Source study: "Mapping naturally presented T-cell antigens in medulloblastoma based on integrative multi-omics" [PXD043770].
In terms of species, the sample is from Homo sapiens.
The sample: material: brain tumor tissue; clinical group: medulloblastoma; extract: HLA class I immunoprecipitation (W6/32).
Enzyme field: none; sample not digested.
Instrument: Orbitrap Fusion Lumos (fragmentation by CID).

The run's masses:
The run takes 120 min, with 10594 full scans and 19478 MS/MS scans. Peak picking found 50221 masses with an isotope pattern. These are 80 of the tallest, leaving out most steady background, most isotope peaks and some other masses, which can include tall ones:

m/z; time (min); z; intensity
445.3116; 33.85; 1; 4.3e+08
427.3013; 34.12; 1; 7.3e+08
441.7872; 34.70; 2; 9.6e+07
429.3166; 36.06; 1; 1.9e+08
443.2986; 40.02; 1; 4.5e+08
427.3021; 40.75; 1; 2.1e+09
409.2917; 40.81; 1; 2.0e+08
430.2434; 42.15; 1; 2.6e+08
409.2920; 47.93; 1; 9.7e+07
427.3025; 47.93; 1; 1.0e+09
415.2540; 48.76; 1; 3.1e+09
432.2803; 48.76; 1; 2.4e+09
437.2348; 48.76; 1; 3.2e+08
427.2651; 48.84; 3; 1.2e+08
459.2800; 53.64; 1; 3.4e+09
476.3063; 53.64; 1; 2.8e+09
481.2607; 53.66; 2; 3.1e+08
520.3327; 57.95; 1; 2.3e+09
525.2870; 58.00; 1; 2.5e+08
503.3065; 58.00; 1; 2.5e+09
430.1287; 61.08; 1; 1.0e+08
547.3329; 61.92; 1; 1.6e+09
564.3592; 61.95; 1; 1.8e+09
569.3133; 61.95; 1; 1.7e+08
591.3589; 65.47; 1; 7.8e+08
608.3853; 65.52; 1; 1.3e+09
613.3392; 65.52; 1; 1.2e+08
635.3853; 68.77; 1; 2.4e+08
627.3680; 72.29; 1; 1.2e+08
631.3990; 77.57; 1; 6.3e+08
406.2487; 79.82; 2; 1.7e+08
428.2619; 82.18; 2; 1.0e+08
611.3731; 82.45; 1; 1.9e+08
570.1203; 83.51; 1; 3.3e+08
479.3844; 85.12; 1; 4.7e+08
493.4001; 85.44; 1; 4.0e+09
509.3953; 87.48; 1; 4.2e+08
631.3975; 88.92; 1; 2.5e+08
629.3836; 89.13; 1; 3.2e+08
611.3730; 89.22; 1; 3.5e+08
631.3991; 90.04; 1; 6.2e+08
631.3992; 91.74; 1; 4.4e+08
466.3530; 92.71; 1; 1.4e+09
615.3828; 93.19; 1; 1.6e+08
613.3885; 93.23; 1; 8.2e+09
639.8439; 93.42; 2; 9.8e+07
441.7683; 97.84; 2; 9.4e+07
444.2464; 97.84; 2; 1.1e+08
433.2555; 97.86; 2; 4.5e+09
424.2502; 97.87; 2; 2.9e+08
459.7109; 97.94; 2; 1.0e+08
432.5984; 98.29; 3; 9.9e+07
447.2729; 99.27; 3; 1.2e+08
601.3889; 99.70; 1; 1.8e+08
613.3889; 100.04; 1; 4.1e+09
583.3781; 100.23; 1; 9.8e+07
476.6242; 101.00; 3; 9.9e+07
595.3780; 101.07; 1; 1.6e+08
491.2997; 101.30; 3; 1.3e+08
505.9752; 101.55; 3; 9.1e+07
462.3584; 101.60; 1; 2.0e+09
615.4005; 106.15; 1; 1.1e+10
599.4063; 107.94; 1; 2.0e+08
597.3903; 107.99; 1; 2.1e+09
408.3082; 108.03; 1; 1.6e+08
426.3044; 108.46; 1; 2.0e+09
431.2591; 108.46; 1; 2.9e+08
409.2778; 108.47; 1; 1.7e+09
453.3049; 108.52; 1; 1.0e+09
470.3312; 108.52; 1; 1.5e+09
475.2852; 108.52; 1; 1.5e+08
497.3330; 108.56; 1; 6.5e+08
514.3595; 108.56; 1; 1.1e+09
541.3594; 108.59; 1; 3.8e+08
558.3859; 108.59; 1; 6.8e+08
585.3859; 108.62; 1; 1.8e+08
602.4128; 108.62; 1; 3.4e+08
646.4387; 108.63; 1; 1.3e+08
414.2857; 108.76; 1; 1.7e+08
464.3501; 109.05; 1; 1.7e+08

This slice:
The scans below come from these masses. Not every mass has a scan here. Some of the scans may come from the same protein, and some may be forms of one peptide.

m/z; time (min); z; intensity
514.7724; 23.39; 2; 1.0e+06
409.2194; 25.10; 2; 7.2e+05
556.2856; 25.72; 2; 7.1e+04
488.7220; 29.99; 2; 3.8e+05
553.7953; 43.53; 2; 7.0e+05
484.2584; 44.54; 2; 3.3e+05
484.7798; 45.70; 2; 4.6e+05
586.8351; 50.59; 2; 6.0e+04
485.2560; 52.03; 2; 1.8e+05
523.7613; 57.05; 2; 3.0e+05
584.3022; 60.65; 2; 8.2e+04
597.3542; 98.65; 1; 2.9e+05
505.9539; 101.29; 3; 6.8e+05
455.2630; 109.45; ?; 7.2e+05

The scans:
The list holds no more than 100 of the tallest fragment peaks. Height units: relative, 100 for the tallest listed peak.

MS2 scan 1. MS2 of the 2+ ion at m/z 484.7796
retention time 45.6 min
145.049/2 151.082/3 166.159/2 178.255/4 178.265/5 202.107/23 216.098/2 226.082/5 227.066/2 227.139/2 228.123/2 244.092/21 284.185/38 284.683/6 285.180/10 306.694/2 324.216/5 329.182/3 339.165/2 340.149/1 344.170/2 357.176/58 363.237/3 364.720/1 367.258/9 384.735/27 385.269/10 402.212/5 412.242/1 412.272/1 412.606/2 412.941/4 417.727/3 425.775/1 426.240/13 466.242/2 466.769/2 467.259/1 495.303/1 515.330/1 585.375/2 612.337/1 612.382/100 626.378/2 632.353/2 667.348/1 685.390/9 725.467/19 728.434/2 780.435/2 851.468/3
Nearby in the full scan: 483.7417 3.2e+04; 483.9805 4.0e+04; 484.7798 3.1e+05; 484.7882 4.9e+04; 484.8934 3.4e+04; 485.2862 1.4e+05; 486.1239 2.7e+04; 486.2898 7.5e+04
Candidate sequences:
1. NELPGRIAV 0.99
Fragment matches:
216.098,a2
226.082,b2-H2O
227.066,b2-NH3
244.092,b2
306.694,y6(2+)
329.182,a3
339.165,b3-H2O
340.149,b3-NH3
357.176,b3
363.237,y7(2+)
417.727,b8-NH3(2+)
426.240,b8(2+)
495.303,PGRIA internal
515.330,y5
612.382,y6
667.348,b6
725.467,y7
780.435,b7
851.468,b8

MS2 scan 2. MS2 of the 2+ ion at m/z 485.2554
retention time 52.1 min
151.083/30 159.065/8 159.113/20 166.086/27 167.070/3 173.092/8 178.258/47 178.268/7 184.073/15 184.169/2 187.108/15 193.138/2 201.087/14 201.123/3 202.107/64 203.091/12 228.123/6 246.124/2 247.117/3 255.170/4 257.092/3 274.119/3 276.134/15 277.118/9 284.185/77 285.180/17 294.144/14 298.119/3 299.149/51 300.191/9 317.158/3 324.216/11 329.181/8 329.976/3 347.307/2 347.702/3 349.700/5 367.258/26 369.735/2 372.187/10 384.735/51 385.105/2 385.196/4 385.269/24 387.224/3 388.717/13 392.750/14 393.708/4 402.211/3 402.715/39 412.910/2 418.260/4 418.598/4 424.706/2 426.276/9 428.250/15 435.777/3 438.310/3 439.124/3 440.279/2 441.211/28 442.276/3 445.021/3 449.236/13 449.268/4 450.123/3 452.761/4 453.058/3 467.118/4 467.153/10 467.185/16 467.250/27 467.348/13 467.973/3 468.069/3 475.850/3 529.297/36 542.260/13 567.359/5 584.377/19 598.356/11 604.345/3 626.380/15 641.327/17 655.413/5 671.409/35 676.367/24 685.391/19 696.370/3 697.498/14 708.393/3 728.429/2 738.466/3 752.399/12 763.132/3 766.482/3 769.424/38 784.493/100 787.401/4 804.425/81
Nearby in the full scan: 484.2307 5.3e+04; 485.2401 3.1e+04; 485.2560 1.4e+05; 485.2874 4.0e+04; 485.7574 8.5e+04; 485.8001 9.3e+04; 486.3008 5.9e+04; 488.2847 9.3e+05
Candidate sequences:
1. AEKVTFQF 0.99
Fragment matches:
166.086,y1
173.092,a2
201.087,b2
276.134,y2-H2O
277.118,y2-NH3
294.144,y2
329.181,b3
393.708,b7-H2O(2+)
402.715,b7(2+)
428.250,b4
441.211,y3
529.297,b5
542.260,y4
641.327,y5
676.367,b6
752.399,y6-NH3
769.424,y6
787.401,b7-NH3
804.425,b7
Likely interfering peptide: SVLSPLLNK/2 at m/z 485.80, with b2 187.108, b3 300.191, b4 387.224, y5 584.377, y6 671.409, y7 784.493

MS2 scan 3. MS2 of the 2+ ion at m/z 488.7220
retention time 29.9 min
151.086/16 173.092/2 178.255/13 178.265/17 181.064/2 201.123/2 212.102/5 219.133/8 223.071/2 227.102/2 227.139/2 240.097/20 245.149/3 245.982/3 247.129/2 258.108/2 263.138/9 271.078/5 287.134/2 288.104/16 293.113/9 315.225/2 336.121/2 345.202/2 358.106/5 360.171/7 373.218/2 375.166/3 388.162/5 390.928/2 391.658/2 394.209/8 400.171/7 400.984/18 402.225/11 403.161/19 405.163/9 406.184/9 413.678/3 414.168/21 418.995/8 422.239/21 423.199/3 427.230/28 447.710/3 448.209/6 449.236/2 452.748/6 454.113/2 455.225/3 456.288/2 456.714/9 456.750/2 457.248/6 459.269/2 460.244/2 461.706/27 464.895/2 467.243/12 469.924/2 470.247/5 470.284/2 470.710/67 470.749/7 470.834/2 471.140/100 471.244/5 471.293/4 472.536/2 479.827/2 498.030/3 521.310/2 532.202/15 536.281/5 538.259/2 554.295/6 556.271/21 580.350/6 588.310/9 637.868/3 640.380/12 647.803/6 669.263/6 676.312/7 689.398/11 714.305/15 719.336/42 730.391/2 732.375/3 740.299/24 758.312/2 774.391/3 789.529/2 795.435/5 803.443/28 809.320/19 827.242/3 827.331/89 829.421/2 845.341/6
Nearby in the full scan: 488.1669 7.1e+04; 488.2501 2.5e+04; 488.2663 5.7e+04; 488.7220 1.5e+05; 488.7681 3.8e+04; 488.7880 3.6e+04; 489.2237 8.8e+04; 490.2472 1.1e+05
Candidate sequences:
1. EQYEHASI 0.99
Fragment matches:
201.123,y2-H2O
219.133,y2
240.097,b2-H2O
258.108,b2
360.171,y6(2+)
403.161,b3-H2O
414.168,b7-H2O(2+)
427.230,y4
532.202,b4-H2O
538.259,y5-H2O
556.271,y5
669.263,b5-H2O
719.336,y6
740.299,b6-H2O
758.312,b6
827.331,b7-H2O
845.341,b7

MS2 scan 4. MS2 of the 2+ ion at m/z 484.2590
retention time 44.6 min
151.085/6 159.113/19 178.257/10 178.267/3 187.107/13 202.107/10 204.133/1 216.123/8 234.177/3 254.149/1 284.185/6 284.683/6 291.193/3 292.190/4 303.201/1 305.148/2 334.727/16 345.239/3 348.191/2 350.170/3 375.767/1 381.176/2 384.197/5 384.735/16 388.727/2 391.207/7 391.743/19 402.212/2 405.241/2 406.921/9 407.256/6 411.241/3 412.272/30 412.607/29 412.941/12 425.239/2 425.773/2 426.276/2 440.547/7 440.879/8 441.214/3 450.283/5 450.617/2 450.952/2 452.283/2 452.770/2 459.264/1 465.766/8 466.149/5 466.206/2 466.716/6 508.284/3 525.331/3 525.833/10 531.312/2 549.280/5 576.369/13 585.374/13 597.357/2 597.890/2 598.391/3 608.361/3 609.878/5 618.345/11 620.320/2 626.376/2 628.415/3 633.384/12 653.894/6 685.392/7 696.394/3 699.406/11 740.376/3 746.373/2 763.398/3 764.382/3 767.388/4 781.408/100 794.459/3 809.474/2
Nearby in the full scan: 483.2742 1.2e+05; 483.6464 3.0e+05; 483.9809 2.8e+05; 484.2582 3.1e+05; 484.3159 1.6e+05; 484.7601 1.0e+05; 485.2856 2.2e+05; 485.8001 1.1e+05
Candidate sequences:
1. SVYSDIVGK 0.99
Fragment matches:
159.113,a2
187.107,b2
204.133,y2
303.201,y3
350.170,b3
391.207,y7(2+)
531.312,y5
618.345,y6
746.373,b7-H2O
763.398,y7-H2O
764.382,b7
781.408,y7

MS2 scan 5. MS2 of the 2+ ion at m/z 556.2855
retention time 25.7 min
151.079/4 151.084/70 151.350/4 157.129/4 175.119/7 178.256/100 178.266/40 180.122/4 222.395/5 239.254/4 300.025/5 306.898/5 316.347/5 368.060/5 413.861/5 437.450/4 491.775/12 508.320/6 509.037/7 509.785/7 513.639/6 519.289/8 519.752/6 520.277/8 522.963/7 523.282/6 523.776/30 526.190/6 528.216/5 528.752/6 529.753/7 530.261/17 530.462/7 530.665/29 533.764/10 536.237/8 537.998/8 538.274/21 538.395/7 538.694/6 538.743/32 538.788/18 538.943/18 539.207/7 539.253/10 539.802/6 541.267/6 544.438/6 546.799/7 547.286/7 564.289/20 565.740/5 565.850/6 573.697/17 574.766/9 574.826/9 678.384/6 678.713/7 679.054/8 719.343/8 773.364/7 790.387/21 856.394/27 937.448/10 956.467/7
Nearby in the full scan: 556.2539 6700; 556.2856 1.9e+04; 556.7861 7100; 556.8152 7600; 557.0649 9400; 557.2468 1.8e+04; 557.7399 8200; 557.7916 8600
Candidate sequences:
1. RVYEGNAFR 0.90
Fragment matches:
175.119,y1
547.286,parent-H2O(2+)
564.289,y5
719.343,b6
773.364,b7-NH3
790.387,b7
856.394,y7
937.448,b8

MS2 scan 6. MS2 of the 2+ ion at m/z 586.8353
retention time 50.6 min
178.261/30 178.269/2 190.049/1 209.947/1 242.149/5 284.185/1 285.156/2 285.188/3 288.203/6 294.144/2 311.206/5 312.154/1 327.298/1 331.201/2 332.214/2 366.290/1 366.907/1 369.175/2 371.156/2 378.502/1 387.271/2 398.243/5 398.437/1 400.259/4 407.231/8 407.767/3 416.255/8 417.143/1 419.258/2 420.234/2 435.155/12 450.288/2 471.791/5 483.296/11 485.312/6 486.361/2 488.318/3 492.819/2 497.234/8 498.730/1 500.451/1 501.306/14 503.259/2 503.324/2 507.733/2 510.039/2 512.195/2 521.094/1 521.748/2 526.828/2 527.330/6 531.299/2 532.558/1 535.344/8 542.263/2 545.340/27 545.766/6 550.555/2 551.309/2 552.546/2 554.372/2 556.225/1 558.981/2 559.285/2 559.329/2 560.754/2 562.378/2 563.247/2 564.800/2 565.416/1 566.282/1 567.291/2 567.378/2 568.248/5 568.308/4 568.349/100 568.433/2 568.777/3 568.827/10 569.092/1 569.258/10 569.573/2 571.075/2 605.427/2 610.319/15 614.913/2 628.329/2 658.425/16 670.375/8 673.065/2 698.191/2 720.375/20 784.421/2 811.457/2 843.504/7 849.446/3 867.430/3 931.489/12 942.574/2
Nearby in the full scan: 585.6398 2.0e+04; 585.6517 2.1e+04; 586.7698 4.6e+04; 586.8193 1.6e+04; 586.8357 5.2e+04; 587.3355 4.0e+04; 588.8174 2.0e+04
Candidate sequences:
1. ETVGQLGTVLR 0.99
Fragment matches:
285.156,VGQ internal
288.203,y2
312.154,b3-H2O
369.175,b4-H2O
387.271,y3
471.791,y9(2+)
488.318,y4
497.234,b5-H2O
527.330,y5-H2O
545.340,y5
610.319,b6-H2O
628.329,b6
658.425,y6
843.504,y8
942.574,y9
Likely interfering peptide: IQFNPPLSEK/2 at m/z 586.82, with b2 242.149, b4 503.259, y6 670.375, y7 784.421, y8 931.489

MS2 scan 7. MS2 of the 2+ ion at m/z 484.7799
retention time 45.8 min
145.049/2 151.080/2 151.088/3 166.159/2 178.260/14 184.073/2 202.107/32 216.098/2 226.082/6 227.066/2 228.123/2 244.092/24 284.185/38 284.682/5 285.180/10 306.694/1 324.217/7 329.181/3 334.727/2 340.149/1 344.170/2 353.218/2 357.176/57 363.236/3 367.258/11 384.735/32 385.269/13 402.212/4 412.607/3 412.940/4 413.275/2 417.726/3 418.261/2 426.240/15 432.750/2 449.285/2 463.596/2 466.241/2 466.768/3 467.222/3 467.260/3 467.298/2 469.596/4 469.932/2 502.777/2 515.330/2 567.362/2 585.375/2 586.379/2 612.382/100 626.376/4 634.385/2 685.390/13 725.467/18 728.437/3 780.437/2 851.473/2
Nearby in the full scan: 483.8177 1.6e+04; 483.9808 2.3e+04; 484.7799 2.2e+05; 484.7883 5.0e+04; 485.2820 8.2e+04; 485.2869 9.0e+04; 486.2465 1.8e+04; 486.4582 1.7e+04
Same precursor as scan 1 and at about the same time. Shared peaks include scan 1's b7, b8, b8(2+), y5, y6, y6(2+), y7 and y7(2+).
Candidate sequences:
1. NELPGRIAV 0.99
Fragment matches:
216.098,a2
226.082,b2-H2O
227.066,b2-NH3
244.092,b2
306.694,y6(2+)
329.181,a3
340.149,b3-NH3
357.176,b3
363.236,y7(2+)
417.726,b8-NH3(2+)
426.240,b8(2+)
515.330,y5
612.382,y6
725.467,y7
780.437,b7
851.473,b8

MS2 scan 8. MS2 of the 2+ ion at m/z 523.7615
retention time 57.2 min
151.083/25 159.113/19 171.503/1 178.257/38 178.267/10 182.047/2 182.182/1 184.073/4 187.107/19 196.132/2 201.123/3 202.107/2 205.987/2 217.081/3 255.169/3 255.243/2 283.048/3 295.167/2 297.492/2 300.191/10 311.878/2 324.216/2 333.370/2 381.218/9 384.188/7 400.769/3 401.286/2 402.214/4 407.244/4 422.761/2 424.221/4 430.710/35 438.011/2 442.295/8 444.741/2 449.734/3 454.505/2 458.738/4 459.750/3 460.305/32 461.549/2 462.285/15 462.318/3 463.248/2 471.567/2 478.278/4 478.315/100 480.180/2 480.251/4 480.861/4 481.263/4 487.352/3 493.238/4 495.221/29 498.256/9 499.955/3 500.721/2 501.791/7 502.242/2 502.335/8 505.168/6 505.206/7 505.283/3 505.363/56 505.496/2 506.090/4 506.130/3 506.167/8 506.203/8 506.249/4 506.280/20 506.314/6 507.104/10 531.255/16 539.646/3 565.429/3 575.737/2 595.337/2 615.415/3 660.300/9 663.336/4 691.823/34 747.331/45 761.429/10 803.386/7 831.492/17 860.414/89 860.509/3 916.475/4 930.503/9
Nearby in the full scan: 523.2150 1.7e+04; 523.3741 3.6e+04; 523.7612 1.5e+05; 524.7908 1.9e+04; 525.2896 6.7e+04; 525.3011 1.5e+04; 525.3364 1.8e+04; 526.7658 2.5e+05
Candidate sequences:
1. SVISEFVEH 0.99
Fragment matches:
159.113,a2
187.107,b2
300.191,b3
384.188,y3
430.710,y7(2+)
498.256,b5-H2O
531.255,y4
660.300,y5
663.336,b6
747.331,y6
860.414,y7

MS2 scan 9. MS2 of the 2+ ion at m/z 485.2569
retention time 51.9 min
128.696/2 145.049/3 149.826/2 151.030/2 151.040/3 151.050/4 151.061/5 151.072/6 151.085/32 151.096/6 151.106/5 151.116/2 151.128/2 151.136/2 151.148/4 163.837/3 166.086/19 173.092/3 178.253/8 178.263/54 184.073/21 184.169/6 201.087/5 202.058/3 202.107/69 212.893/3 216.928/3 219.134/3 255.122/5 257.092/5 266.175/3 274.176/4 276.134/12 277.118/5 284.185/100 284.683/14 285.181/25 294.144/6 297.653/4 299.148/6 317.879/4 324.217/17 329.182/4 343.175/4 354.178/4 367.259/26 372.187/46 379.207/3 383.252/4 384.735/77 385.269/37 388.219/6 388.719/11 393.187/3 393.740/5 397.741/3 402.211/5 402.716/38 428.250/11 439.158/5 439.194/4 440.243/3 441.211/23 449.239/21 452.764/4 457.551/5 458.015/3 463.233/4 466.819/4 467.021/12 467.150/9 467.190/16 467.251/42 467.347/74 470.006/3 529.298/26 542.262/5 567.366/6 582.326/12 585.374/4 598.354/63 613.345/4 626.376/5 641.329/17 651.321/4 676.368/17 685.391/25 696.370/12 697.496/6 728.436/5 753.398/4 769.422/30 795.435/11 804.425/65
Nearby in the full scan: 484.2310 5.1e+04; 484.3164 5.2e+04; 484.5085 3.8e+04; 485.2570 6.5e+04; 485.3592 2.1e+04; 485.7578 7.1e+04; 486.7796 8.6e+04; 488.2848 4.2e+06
The same precursor as scan 2 and at about the same time. Recurring here: scan 2's b7, b7(2+), y1, y2, y3, y4, y5 and y6.
Candidate sequences:
1. AEKVTFQF 0.99
Fragment matches:
166.086,y1
173.092,a2
201.087,b2
276.134,y2-H2O
277.118,y2-NH3
294.144,y2
329.182,b3
402.716,b7(2+)
428.250,b4
441.211,y3
529.298,b5
542.262,y4
641.329,y5
676.368,b6
769.422,y6
804.425,b7
Likely interfering peptide: ATAQPLNVGV/2 at m/z 485.27, with y3 274.176, b4 372.187, y4 388.219, b6 582.326, y6 598.354, b7 696.370, b8 795.435

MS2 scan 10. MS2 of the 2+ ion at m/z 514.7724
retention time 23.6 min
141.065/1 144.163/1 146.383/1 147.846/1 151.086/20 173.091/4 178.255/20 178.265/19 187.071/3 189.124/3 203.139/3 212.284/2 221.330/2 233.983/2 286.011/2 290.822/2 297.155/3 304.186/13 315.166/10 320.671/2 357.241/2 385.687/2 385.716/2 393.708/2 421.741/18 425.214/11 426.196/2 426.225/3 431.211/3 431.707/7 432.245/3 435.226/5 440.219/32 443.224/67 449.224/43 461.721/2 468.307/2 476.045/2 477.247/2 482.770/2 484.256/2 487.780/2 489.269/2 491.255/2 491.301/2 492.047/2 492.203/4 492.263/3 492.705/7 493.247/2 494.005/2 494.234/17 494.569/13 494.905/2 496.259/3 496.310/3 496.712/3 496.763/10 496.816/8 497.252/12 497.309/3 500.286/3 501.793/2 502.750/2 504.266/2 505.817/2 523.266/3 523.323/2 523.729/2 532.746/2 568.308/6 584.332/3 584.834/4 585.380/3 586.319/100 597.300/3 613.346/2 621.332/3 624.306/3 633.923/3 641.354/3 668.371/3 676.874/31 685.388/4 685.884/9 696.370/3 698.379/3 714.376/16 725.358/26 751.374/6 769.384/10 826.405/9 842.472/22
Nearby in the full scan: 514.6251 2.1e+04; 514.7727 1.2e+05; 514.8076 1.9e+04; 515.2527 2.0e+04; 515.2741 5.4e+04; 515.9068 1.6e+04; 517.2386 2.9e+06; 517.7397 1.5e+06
Candidate sequences:
1. DAKQGPVKDA 0.90
2. DAKQPGVKDA 0.05
These differ by one swap of neighbours.
Fragment matches for the first candidate:
187.071,b2
297.155,b3-H2O
315.166,b3
421.741,y8(2+)
425.214,b4-H2O
426.196,b4-NH3
432.245,y4
443.224,b4
568.308,y6-H2O
586.319,y6
597.300,b6
668.371,a7
696.370,b7
714.376,y7
842.472,y8

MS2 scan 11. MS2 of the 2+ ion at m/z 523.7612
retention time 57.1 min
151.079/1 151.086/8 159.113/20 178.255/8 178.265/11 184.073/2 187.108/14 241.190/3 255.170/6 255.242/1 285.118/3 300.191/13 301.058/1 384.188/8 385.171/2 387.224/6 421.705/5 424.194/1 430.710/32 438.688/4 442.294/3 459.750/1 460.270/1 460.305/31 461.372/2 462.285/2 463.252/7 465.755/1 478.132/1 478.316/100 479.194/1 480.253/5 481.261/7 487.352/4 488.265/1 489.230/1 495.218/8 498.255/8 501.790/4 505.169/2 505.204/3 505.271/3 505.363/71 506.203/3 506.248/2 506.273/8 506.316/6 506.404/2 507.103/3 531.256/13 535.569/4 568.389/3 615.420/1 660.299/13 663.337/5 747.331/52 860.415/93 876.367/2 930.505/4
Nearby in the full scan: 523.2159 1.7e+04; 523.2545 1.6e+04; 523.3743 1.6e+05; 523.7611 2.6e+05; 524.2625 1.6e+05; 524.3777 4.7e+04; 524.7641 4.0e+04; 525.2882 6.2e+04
The same precursor as scan 8 and at about the same time. Recurring here: that scan's b3, b6, y3, y4, y5, y6, y7 and y7(2+).
Candidate sequences:
1. SVISEFVEH 0.99
Fragment matches:
159.113,a2
187.108,b2
285.118,y2
300.191,b3
384.188,y3
387.224,b4
421.705,y7-H2O(2+)
430.710,y7(2+)
498.255,b5-H2O
531.256,y4
660.299,y5
663.337,b6
747.331,y6
860.415,y7

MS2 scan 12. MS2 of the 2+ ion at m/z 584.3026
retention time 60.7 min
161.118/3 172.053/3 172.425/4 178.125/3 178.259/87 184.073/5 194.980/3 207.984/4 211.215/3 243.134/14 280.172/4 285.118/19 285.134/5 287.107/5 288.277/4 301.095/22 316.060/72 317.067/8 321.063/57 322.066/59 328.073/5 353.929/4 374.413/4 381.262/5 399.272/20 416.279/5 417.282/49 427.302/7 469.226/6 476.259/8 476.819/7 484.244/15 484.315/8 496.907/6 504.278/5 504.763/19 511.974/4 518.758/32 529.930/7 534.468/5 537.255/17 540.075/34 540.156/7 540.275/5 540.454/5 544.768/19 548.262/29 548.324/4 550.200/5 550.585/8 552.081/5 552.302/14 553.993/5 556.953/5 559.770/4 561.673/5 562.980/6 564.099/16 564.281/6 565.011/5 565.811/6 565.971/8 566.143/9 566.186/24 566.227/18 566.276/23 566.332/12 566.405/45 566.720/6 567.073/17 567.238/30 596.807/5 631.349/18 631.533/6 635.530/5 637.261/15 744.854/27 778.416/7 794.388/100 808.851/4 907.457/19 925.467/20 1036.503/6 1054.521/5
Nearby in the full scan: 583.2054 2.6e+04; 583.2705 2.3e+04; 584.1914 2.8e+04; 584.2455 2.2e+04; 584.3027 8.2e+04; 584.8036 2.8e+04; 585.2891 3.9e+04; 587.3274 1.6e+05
Candidate sequences:
1. LEKLM(+15.99)FEEL 0.90
Fragment matches:
243.134,b2
484.315,b4
518.758,b8(2+)
537.255,y4
552.302,parent-CH4SO(2+)
631.349,b5
778.416,b6
907.457,b7
925.467,y7
1036.503,b8
1054.521,y8

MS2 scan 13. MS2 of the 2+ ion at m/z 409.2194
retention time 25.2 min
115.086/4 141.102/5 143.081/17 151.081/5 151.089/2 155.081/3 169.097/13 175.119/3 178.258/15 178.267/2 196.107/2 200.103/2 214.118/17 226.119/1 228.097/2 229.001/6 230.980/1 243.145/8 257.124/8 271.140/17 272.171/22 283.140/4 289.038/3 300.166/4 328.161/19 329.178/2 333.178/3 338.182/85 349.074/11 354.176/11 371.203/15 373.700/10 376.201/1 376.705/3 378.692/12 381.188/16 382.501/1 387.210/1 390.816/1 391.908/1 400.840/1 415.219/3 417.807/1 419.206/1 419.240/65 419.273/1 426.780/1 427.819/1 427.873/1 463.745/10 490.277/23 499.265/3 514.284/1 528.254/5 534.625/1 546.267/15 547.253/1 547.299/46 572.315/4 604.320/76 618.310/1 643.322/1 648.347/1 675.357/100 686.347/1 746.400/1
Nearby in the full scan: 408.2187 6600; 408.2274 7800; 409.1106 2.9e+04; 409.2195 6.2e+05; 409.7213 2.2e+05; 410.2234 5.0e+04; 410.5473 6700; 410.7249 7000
Candidate sequences:
1. AAAGGAFPR 0.98
Fragment matches:
115.086,a2
143.081,b2
175.119,y1
196.107,b3-H2O
200.103,AAG internal
214.118,b3
243.145,a4
257.124,AAGG internal
271.140,b4
272.171,y2
300.166,a5
328.161,b5
338.182,y7(2+)
373.700,y8(2+)
381.188,b6-H2O
419.240,y3
490.277,y4
528.254,b7-H2O
546.267,b7
547.299,y5
604.320,y6
643.322,b8
675.357,y7
746.400,y8

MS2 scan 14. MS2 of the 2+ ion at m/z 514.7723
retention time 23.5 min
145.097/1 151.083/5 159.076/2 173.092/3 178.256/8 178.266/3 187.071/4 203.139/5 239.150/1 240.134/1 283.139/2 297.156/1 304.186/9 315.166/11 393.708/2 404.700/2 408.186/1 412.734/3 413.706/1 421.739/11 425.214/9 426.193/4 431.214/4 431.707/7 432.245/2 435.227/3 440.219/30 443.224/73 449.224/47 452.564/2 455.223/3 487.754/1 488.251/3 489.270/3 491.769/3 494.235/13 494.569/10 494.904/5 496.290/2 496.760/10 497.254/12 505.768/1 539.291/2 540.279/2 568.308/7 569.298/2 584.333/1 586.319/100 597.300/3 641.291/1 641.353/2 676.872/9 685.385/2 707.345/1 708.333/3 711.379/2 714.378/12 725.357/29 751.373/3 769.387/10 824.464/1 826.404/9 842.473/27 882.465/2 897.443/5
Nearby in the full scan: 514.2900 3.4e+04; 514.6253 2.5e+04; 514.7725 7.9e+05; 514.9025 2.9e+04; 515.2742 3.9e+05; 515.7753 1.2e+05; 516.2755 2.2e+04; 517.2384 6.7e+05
Same precursor as scan 10 and at about the same time. The peaks in common include that scan's b3, b4, b6, y4, y6, y7, y8 and y8(2+).
Candidate sequences:
1. DAKQGPVKDA 0.65
2. DAKQPGVKDA 0.30
These differ by one swap of neighbours.
Fragment matches for the first candidate:
159.076,a2
187.071,b2
283.139,QGP internal
297.156,b3-H2O
315.166,b3
412.734,b8(2+)
421.739,y8(2+)
425.214,b4-H2O
432.245,y4
443.224,b4
505.768,parent-H2O(2+)
568.308,y6-H2O
569.298,y6-NH3
586.319,y6
597.300,b6
714.378,y7
824.464,b8
842.473,y8

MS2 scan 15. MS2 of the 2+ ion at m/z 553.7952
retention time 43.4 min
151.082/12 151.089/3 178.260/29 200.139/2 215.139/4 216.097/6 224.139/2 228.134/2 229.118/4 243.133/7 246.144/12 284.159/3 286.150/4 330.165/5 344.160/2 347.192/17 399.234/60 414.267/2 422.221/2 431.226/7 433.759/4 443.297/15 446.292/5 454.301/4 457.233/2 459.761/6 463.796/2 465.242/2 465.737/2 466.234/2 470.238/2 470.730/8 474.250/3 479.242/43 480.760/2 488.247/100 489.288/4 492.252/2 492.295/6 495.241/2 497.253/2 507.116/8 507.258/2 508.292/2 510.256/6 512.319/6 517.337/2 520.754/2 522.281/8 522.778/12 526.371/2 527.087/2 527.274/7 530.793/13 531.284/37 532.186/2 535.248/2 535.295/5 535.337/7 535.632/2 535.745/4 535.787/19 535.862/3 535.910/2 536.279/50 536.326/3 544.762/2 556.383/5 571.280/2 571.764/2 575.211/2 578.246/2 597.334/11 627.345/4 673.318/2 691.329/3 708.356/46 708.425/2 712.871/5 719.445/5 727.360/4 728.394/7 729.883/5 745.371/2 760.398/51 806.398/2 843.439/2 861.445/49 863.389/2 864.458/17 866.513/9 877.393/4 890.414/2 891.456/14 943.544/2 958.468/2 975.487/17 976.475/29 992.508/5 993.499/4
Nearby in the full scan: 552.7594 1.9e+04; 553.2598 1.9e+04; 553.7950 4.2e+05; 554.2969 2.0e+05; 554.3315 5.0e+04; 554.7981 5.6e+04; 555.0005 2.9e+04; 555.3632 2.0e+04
Candidate sequences:
1. IERPTYTNL 0.99
Fragment matches:
215.139,a2
216.097,TN internal
228.134,y2-H2O
229.118,y2-NH3
243.133,b2
246.144,y2
286.150,ER internal
330.165,y3-NH3
347.192,y3
399.234,b3
422.221,b7-H2O(2+)
431.226,b7(2+)
479.242,b8-H2O(2+)
488.247,b8(2+)
497.253,y8(2+)
510.256,y4
597.334,b5
691.329,y6-NH3
708.356,y6
760.398,b6
843.439,b7-H2O
861.445,b7
864.458,y7
958.468,b8-NH3
975.487,b8
976.475,y8-NH3
993.499,y8

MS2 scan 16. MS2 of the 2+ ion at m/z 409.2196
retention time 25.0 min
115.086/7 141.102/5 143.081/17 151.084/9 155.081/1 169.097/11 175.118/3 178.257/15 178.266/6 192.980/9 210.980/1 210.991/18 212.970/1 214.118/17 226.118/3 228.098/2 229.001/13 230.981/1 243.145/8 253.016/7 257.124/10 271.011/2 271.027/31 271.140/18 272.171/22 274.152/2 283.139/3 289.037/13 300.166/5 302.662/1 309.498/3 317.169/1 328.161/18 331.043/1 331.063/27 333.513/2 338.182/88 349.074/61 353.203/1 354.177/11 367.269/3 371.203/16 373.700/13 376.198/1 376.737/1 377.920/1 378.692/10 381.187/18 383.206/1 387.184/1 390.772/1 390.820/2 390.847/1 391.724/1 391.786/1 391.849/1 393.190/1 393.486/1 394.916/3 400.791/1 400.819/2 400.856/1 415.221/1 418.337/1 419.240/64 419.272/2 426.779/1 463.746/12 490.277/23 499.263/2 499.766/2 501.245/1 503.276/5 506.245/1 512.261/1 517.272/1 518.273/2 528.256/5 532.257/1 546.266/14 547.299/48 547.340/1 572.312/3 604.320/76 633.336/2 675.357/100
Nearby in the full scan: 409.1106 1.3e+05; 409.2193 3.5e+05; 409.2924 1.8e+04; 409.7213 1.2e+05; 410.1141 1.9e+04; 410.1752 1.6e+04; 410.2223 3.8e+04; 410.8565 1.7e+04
The same precursor as scan 13 and at about the same time. The peaks in common include scan 13's y2, y3, y4, y5, y6, y7, y7(2+) and y8(2+).
Candidate sequences:
1. AAAGGAFPR 0.95
Fragment matches:
115.086,a2
143.081,b2
175.118,y1
214.118,b3
243.145,a4
257.124,AAGG internal
271.140,b4
272.171,y2
274.152,y5(2+)
300.166,a5
302.662,y6(2+)
328.161,b5
338.182,y7(2+)
373.700,y8(2+)
381.187,b6-H2O
419.240,y3
490.277,y4
518.273,a7
528.256,b7-H2O
546.266,b7
547.299,y5
604.320,y6
675.357,y7

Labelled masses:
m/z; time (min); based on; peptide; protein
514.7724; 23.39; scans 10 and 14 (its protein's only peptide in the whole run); DAKQGPVKDA; CAPN7 (rests on one peptide)
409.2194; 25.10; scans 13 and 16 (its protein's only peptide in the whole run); AAAGGAFPR; SORT1 (rests on one peptide)
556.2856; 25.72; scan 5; RVYEGNAFR; PEG3
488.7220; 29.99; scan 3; EQYEHASI; CAPRIN1
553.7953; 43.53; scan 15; IERPTYTNL; TUBA1A (or a close relative)
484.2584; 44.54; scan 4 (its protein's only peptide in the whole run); SVYSDIVGK; TBC1D24 (rests on one peptide)
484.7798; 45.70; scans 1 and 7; NELPGRIAV; ASTN2
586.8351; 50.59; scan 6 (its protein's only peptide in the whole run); ETVGQLGTVLR; MPO (rests on one peptide)
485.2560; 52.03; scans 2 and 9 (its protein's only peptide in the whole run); AEKVTFQF; SAMM50 (rests on one peptide)
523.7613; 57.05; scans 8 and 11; SVISEFVEH; PEG3
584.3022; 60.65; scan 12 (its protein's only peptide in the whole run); LEKLM(+15.99)FEEL; RTCB (rests on one peptide)
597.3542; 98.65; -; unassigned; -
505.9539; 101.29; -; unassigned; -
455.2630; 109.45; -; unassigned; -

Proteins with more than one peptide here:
- Scans 5, 8 and 11: 2 peptides of Paternally-expressed gene 3 protein (PEG3, Q9GZU2). These scans cover residues 364-372 and 462-470 of its 1588 residues.